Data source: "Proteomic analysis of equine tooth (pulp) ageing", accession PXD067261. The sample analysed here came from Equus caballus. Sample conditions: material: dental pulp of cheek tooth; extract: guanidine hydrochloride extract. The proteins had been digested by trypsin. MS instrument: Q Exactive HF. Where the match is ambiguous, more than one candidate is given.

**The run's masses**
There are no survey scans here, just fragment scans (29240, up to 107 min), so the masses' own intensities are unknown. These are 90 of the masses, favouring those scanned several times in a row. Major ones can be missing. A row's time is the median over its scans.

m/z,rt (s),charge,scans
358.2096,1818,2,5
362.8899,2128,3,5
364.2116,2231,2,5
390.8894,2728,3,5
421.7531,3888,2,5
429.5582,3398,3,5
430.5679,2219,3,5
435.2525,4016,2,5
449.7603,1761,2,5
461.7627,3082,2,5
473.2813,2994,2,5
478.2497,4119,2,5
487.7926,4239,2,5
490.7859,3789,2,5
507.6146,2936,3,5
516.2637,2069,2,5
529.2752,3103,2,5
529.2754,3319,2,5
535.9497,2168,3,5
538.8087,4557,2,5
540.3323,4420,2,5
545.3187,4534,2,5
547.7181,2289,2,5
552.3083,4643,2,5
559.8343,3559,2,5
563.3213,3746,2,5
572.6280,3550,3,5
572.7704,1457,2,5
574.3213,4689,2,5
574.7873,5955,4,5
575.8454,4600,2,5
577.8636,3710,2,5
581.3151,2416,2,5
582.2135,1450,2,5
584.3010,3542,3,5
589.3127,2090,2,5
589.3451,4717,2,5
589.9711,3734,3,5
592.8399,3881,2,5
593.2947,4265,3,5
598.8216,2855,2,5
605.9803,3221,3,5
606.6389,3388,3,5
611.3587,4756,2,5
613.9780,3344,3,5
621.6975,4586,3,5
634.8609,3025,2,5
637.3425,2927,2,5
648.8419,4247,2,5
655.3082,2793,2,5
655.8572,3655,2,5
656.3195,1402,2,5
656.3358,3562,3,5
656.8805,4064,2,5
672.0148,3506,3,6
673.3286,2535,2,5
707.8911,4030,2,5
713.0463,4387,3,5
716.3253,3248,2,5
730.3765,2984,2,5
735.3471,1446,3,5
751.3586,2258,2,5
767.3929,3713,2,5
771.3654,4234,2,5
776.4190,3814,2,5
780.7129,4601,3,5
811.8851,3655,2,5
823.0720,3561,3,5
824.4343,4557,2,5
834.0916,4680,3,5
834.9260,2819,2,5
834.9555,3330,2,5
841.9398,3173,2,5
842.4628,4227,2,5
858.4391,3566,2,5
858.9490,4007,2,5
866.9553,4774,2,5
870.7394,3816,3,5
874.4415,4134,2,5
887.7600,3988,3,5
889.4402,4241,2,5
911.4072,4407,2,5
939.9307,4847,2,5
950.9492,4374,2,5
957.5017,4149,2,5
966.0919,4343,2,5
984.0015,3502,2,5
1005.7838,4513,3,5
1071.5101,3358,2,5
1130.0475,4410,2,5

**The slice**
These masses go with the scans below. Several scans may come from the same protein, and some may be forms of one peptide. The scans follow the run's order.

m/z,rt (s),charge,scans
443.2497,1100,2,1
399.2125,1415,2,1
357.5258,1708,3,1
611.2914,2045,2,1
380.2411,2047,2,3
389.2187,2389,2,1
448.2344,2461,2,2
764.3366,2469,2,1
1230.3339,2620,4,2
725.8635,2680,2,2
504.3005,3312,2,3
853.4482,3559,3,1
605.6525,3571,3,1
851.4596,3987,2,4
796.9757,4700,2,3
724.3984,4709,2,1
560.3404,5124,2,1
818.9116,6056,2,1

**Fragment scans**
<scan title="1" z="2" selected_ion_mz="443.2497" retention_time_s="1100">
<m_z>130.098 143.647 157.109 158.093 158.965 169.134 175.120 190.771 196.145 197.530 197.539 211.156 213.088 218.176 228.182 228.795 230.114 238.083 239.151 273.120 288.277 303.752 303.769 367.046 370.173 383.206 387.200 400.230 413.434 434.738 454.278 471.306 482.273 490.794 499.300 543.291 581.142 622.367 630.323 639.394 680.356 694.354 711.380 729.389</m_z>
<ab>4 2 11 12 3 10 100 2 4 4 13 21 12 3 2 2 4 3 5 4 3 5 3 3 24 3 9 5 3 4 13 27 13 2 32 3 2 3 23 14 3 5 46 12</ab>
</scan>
Top candidate: RVSGVPDR (near certain)
Protein: a variant or close relative of Immmunoglobulin lambda light chain variable region (IGL, A0A0A1E955)
Ion assignments: y1-H2O at 157.109; y1-NH3 at 158.093; y1 at 175.120; internal PD at 213.088; a2 at 228.182; b2-NH3 at 239.151; y2-NH3 at 273.120; y3-NH3 at 370.173; b4-NH3 at 383.206; y3 at 387.200; b4 at 400.230; p-NH3++ at 434.738; a5 at 471.306; b5-NH3 at 482.273; b5 at 499.300; y5 at 543.291; y6 at 630.323; b7-NH3 at 694.354; b7 at 711.380; y7 at 729.389

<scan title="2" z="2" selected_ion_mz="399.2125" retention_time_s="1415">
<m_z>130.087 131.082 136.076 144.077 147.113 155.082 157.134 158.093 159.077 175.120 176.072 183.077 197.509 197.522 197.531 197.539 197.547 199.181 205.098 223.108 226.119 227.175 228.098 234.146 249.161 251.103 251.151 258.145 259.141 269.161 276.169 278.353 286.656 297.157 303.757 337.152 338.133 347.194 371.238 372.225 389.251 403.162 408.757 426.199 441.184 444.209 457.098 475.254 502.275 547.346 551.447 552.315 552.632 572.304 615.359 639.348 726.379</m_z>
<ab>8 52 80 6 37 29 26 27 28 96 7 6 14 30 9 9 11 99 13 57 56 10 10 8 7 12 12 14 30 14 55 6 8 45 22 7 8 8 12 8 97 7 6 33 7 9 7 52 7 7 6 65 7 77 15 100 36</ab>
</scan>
Top candidate: ASSYLTR (near certain)
Protein: Immmunoglobulin lambda light chain variable region (IGL, A0A0A1E955)
Ion assignments: a2 at 131.082; imm Y at 136.076; y1-NH3 at 158.093; b2 at 159.077; y1 at 175.120; internal SY-CO at 223.108; b3-H2O at 228.098; internal SY at 251.103; y2-NH3 at 259.141; y2 at 276.169; internal SSY at 338.133; y3-H2O at 371.238; y3-NH3 at 372.225; y3 at 389.251; y4 at 552.315; y5 at 639.348; y6 at 726.379

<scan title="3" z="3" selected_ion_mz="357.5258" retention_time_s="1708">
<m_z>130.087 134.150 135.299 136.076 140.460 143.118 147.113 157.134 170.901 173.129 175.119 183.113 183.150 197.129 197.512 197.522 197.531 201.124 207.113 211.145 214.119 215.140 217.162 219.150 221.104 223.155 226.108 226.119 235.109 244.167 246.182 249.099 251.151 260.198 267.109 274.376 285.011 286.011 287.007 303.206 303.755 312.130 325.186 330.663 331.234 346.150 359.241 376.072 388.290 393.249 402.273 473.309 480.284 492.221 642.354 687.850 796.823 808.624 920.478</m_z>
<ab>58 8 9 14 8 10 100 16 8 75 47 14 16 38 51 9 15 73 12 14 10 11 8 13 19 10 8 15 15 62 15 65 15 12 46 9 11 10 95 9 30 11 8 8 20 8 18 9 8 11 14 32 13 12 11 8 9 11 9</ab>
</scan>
Top candidate: EHPQVSFVK (near certain)
Protein: Glutaredoxin 3 (GLRX3, A0A9L0TUL0)
Ion assignments: y1-NH3 at 130.087; y1 at 147.113; y3++ at 197.129; y2 at 246.182; b2-H2O at 249.099; b2 at 267.109; internal PQV at 325.186; b6-H2O++ at 330.663; b3-H2O at 346.150; y3 at 393.249; y4 at 480.284; b4 at 492.221

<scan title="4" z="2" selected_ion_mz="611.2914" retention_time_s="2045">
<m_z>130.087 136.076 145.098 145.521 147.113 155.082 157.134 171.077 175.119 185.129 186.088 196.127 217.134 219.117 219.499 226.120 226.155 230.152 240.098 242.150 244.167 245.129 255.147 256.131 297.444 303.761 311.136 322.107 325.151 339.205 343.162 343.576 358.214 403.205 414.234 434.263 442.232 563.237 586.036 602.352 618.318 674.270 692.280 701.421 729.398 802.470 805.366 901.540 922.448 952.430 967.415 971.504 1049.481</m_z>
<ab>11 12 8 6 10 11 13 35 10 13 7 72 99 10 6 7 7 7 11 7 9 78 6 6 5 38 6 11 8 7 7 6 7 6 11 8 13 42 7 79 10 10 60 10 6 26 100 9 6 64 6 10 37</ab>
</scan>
Top candidate: ATPFIEC[Carbamidomethyl]NGGR (near certain)
Protein: Collagen type IV alpha 2 chain (COL4A2, F6Q0M8)
Ion assignments: a2 at 145.098; b2-H2O at 155.082; y1 at 175.119; a3 at 242.150; internal PFI at 358.214; y4 at 403.205; y5 at 563.237; y6-H2O at 674.270; y6 at 692.280; y7 at 805.366; y8 at 952.430; y9 at 1049.481

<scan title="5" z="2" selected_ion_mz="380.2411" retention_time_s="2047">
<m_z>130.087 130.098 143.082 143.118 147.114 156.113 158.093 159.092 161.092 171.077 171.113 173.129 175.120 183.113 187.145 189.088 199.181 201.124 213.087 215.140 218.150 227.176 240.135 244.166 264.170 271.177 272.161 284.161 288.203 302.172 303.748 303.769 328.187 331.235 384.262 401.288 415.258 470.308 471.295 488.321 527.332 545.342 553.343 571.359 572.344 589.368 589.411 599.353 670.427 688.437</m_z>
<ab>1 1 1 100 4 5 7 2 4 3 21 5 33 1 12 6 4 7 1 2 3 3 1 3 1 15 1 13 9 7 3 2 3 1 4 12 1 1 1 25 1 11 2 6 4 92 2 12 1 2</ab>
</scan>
Top candidate: AVTSLLR (near certain)
Protein: Ig-like domain-containing protein (A0A9L0SDG9)
Ion assignments: a2 at 143.118; y1-NH3 at 158.093; internal TS-CO at 161.092; internal TS-H2O at 171.077; b2 at 171.113; internal VT-CO at 173.129; y1 at 175.120; internal VT-H2O at 183.113; internal TS at 189.088; internal LL-CO at 199.181; internal VT at 201.124; internal LL at 227.176; a3 at 244.166; y2-NH3 at 271.177; b3 at 272.161; internal TSL-H2O at 284.161; y2 at 288.203; internal TSL at 302.172; y3-NH3 at 384.262; y3 at 401.288; internal TSLL at 415.258; y4-H2O at 470.308; y4-NH3 at 471.295; y4 at 488.321; y5-H2O at 571.359; y5-NH3 at 572.344; y5 at 589.368; y6-H2O at 670.427; y6 at 688.437

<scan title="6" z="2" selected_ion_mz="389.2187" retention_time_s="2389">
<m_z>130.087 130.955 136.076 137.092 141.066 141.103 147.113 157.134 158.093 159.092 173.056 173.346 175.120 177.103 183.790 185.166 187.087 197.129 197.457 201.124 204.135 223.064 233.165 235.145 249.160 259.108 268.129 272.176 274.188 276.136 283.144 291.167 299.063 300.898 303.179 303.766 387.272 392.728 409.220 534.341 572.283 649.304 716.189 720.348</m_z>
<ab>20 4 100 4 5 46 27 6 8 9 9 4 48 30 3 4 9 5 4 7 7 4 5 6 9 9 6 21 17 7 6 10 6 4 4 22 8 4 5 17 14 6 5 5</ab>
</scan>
Top candidate: DGAFLVR (toss-up); or EGGFIVR (long shot)
Protein: Phosphoinositide phospholipase C (PLCG1, F6Y6N2), if the peptide is right
Ion assignments for the first candidate: y1-NH3 at 158.093; b2 at 173.056; y1 at 175.120; y2 at 274.188; y3 at 387.272; y4 at 534.341

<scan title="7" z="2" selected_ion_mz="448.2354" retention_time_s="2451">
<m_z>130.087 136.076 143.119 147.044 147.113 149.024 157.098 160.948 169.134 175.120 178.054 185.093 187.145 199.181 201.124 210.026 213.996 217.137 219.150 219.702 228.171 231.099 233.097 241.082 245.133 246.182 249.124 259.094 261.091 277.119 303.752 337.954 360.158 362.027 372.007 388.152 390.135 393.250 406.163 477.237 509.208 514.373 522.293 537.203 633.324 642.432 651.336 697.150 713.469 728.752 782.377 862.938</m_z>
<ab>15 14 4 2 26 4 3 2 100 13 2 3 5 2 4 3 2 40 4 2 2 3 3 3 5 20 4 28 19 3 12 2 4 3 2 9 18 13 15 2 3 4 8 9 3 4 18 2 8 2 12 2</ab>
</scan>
Top candidate: LMEEFVK (near certain)
Protein: LIM and cysteine-rich domains protein 1 (LMCD1, A0A9L0SPP5)
Ion assignments: y1-NH3 at 130.087; y1 at 147.113; a2 at 217.137; y2-H2O at 228.171; b2 at 245.133; y2 at 246.182; internal EEF-H2O at 388.152; internal MEE at 390.135; y3 at 393.250; internal EEF at 406.163; y4 at 522.293; internal MEEF at 537.203; y5-H2O at 633.324; y5 at 651.336; y6 at 782.377

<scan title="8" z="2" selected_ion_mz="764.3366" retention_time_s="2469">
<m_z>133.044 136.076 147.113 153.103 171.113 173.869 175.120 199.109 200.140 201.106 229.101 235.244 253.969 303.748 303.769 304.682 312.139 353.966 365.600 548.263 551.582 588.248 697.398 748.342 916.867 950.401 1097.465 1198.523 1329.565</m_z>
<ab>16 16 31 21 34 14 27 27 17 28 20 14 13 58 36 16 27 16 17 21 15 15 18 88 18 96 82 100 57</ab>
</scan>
Top candidate: TPMTFSDAENVC[Carbamidomethyl]R (near certain)
Protein: C-type lectin domain-containing protein (LOC102149924, A0A9L0TUC6)
Ion assignments: imm C(cam) at 133.044; a2 at 171.113; y1 at 175.120; b2 at 199.109; internal PM-CO at 201.106; internal PM at 229.101; b3-H2O at 312.139; y4 at 548.263; y6 at 748.342; y8 at 950.401; y9 at 1097.465; y10 at 1198.523; y11 at 1329.565

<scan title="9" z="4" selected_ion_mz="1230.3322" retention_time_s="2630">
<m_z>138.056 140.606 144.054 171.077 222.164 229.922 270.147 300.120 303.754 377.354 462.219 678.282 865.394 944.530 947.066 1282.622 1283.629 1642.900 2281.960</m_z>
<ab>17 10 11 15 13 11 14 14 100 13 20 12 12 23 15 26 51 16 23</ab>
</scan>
Top candidate: no confident match

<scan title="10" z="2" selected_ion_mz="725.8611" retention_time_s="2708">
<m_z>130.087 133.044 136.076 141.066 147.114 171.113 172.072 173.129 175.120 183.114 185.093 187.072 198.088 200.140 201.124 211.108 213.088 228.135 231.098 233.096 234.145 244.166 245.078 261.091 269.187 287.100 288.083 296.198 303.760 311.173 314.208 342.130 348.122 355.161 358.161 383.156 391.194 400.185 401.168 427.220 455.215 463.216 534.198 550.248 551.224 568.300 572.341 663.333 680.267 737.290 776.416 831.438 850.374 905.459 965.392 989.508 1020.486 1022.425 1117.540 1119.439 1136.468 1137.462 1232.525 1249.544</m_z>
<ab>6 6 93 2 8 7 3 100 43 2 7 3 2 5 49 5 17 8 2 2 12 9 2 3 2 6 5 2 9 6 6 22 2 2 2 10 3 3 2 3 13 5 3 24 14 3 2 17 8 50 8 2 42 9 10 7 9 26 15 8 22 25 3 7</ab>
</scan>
Top candidate: IGYPDEIISNDSK (near certain)
Protein: Neprilysin (MME, F7B8E7)
Ion assignments: y1-NH3 at 130.087; imm Y at 136.076; y1 at 147.114; b2 at 171.113; y2 at 234.145; internal PDE at 342.130; internal DEI at 358.161; internal PDEI at 455.215; y4 at 463.216; y5 at 550.248; internal PDEII at 568.300; y6 at 663.333; y7 at 776.416; y8 at 905.459; y9 at 1020.486; y10 at 1117.540
Likely co-fragmented peptide: SLLNGDIGEC[Carbamidomethyl]TDR, charge 2, m/z 725.34; its peaks: y1 at 175.120; b2 at 201.124; b3 at 314.208; y3 at 391.194; y4 at 551.224; y5 at 680.267; y6 at 737.290; y7 at 850.374; y9 at 1022.425; y10 at 1136.468; y11 at 1249.544

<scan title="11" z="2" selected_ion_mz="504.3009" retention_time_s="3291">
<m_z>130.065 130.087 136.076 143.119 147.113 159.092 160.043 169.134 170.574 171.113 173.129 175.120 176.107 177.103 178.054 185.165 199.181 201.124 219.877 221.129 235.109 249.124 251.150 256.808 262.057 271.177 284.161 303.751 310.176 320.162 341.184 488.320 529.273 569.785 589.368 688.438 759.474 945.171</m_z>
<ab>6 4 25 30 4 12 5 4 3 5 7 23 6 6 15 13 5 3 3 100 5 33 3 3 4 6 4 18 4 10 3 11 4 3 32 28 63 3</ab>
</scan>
Relative to scan 5, this peptide measures about 248.12 Da heavier. The peaks in common include scan 5's y1, y4, y5 and y6.
Top candidate: TFAVTSLLR (near certain)
Protein: Ig-like domain-containing protein (A0A9L0SDG9)
Ion assignments: internal AV-CO at 143.119; internal AV at 171.113; internal VT-CO at 173.129; y1 at 175.120; internal VT at 201.124; a2 at 221.129; b2 at 249.124; y2-NH3 at 271.177; b3 at 320.162; y4 at 488.320; y5 at 589.368; y6 at 688.438; y7 at 759.474

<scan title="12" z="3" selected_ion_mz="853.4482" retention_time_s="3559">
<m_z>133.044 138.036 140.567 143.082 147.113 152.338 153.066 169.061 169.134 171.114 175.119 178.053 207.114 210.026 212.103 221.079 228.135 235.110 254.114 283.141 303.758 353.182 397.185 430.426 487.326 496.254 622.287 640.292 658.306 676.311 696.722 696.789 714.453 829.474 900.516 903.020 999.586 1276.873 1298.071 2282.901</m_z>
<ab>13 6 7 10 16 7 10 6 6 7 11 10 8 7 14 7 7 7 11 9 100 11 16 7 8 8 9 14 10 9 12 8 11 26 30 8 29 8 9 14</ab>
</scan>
Top candidate: GTSTETVPNANVSGGSVVADLNGLAVK at M+1 (likely); or GTSTETVPNAN[Deamidated]VSGGSVVADLNGLAVK (long shot); or GTSTETVPN[Deamidated]ANVSGGSVVADLNGLAVK (long shot)
Protein: Aldehyde oxidase 1 (F7DBR0)
Ion assignments for the first candidate: y1 at 147.113; internal PNA at 283.141; internal PNAN at 397.185; y5 at 487.326; internal PNANV at 496.254; b7-H2O at 658.306; b7 at 676.311; y7 at 714.453; y8 at 829.474; y9 at 900.516; y10 at 999.586

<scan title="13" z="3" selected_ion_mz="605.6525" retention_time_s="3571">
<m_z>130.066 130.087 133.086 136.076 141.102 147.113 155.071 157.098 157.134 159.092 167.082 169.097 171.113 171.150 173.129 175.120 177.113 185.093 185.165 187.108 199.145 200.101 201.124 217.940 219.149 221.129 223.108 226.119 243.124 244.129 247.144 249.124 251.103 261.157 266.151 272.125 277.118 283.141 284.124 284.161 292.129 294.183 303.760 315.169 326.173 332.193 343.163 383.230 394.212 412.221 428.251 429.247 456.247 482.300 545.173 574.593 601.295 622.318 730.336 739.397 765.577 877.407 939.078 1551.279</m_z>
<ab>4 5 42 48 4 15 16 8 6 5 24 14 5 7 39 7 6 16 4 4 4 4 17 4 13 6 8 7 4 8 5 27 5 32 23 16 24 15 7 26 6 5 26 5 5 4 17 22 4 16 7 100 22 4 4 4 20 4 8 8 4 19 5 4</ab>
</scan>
Top candidate: none found

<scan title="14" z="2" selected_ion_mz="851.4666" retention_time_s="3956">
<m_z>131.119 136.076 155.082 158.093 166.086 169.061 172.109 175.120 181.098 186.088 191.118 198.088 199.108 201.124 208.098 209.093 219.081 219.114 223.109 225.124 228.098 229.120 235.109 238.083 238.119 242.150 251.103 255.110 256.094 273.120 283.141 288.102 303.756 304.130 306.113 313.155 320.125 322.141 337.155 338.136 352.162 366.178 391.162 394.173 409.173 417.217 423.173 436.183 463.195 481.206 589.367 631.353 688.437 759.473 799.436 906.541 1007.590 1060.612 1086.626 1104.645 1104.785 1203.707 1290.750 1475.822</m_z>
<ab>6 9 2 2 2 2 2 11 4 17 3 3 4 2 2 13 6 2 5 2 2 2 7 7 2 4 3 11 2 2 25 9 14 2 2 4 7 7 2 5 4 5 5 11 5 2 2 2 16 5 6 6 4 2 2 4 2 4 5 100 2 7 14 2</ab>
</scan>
Compared with scan 11, the neutral mass is about 694.33 Da heavier. Shared peaks include that scan's y1, y5, y6 and y7.
Top candidate: EPGQSVPTFAVTSLLR (near certain)
Protein: Ig-like domain-containing protein (A0A9L0SDG9)
Ion assignments: internal PG at 155.082; y1-NH3 at 158.093; y1 at 175.120; internal GQ at 186.088; internal FA-CO at 191.118; a2 at 199.108; internal VT at 201.124; b2-H2O at 209.093; internal FA at 219.114; internal GQS-H2O at 255.110; internal GQS at 273.120; internal PGQ at 283.141; b4-H2O at 394.173; internal PTFA at 417.217; b5-H2O at 481.206; y5 at 589.367; y6 at 688.437; y7 at 759.473; y8 at 906.541; y9 at 1007.590; y10-H2O at 1086.626; y10 at 1104.645; y11 at 1203.707; y12 at 1290.750; y14 at 1475.822

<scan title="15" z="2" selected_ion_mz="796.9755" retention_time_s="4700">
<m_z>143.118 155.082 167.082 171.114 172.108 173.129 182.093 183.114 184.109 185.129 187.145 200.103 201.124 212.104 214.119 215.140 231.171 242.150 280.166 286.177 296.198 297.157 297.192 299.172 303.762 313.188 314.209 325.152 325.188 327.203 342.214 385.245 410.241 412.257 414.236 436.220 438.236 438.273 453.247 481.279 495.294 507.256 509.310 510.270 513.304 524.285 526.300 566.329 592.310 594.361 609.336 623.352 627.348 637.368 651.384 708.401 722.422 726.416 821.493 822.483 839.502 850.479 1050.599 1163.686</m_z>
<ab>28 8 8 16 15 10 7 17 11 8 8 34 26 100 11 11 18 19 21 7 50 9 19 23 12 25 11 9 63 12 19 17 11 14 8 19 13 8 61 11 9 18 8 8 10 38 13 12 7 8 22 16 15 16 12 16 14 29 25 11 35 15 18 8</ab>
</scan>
Top candidate: VTIAQGGVLPNIQAVL (near certain)
Protein: H2A clustered histone 19 (A0A9L0RJJ9)
Ion assignments: a2 at 173.129; b2-H2O at 183.114; b2 at 201.124; internal GGV at 214.119; y2 at 231.171; internal TIA at 286.177; b3-H2O at 296.198; internal QAV at 299.172; internal IAQ at 313.188; b3 at 314.209; internal LPN at 325.188; internal GGVL at 327.203; b4 at 385.245; y4-H2O at 412.257; internal TIAQ at 414.236; internal LPNI at 438.273; internal PNIQ at 453.247; b5-H2O at 495.294; b5 at 513.304; internal PNIQA at 524.285; b7-H2O at 609.336; internal PNIQAV at 623.352; b7 at 627.348; b8-H2O at 708.401; b8 at 726.416; b9-H2O at 821.493; b9 at 839.502; b11 at 1050.599; b12 at 1163.686

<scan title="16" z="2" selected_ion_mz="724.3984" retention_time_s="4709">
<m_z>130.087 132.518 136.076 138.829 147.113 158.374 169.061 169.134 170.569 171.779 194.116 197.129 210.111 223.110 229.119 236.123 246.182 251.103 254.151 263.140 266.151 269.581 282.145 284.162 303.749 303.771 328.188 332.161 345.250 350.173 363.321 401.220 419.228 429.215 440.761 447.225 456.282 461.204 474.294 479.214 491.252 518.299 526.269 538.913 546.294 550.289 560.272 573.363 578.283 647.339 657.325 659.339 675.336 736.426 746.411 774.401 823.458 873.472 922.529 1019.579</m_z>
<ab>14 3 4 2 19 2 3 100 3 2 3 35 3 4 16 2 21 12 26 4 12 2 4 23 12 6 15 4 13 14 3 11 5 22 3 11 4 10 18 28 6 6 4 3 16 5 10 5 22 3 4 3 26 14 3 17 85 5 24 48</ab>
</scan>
Top candidate: [Gln->pyro-Glu]-QGIFPVSYVEVVK (near certain)
Protein: Sorbin and SH3 domain containing 2 (SORBS2, A0A3Q2H6X9)
Ion assignments: y1-NH3 at 130.087; imm Y at 136.076; y1 at 147.113; b2 at 169.061; internal PV-CO at 169.134; internal PV at 197.129; internal SY-CO at 223.110; internal VE at 229.119; y2 at 246.182; internal SY at 251.103; a3 at 254.151; internal YV at 263.140; internal PVS-H2O at 266.151; b3 at 282.145; internal PVS at 284.162; internal VEV at 328.188; internal VSY-H2O at 332.161; y3 at 345.250; internal VSY at 350.173; a4 at 401.220; b4 at 429.215; internal PVSY at 447.225; y4-H2O at 456.282; y4 at 474.294; internal SYVE at 479.214; internal YVEV at 491.252; b5 at 526.269; internal PVSYV at 546.294; y5 at 573.363; internal PVSYVE at 675.336; y6 at 736.426; y7 at 823.458; y8 at 922.529; y9 at 1019.579

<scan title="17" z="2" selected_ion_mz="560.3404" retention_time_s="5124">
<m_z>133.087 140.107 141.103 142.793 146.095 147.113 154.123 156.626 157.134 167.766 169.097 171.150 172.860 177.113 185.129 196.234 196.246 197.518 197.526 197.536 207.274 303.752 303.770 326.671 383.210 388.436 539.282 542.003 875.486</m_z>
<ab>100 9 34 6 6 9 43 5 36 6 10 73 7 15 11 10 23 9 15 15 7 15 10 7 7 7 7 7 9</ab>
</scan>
Top candidate: no confident match

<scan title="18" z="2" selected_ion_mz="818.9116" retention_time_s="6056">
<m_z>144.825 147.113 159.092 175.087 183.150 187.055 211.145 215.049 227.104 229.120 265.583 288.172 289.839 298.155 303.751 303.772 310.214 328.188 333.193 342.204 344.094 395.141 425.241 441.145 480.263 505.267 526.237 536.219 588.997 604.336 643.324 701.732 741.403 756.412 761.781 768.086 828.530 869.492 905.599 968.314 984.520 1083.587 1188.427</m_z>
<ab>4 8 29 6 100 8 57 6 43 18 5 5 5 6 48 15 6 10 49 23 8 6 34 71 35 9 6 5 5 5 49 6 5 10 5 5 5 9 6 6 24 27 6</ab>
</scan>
Top candidate: C[Pyro-carbamidomethyl]AEPLVDLIYFWK (likely)
Protein: LIM and cysteine-rich domains protein 1 (LMCD1, A0A9L0SPP5), if the peptide is right
Ion assignments: y1 at 147.113; imm W at 159.092; internal PL-CO at 183.150; a2 at 187.055; internal PL at 211.145; b2 at 215.049; internal EP at 227.104; internal DL at 229.120; internal PLV at 310.214; internal LVD at 328.188; y2 at 333.193; internal DLI at 342.204; b3 at 344.094; internal PLVD at 425.241; b4 at 441.145; y3 at 480.263; internal DLIY at 505.267; b5-H2O at 536.219; y4 at 643.324; y5 at 756.412; y6 at 869.492; y7 at 984.520; y8 at 1083.587

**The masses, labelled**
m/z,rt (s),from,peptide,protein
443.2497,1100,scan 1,RVSGVPDR,a variant or close relative of IGL
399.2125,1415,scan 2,ASSYLTR,IGL
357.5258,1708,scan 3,EHPQVSFVK,GLRX3
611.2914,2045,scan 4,ATPFIEC[Carbamidomethyl]NGGR,COL4A2
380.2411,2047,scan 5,AVTSLLR,Ig-like domain-containing protein (A0A9L0SDG9)
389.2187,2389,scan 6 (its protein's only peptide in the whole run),DGAFLVR (uncertain),"PLCG1, if the peptide is right (rests on one peptide)"
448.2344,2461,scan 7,LMEEFVK,LMCD1
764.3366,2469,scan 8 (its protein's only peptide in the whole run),TPMTFSDAENVC[Carbamidomethyl]R,C-type lectin domain-containing protein (A0A9L0TUC6) (rests on one peptide)
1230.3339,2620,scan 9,not assigned,-
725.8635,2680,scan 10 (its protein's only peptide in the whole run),IGYPDEIISNDSK,MME (rests on one peptide)
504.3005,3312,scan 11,TFAVTSLLR,Ig-like domain-containing protein (A0A9L0SDG9)
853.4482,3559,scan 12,GTSTETVPNANVSGGSVVADLNGLAVK at M+1 (uncertain),Aldehyde oxidase 1 (F7DBR0)
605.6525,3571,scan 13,not assigned,-
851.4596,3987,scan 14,EPGQSVPTFAVTSLLR,Ig-like domain-containing protein (A0A9L0SDG9)
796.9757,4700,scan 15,VTIAQGGVLPNIQAVL,H2A clustered histone 19 (A0A9L0RJJ9)
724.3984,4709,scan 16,[Gln->pyro-Glu]-QGIFPVSYVEVVK,SORBS2
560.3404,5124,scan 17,not assigned,-
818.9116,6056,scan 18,C[Pyro-carbamidomethyl]AEPLVDLIYFWK (uncertain),"LMCD1, if the peptide is right"

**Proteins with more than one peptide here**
- Scans 1 and 2: 2 peptides of Immmunoglobulin lambda light chain variable region (IGL, A0A0A1E955) or of its close relatives.
- Scans 5, 11 and 14: 3 peptides of Ig-like domain-containing protein (A0A9L0SDG9). These scans cover residues 316-331 of its 385 residues.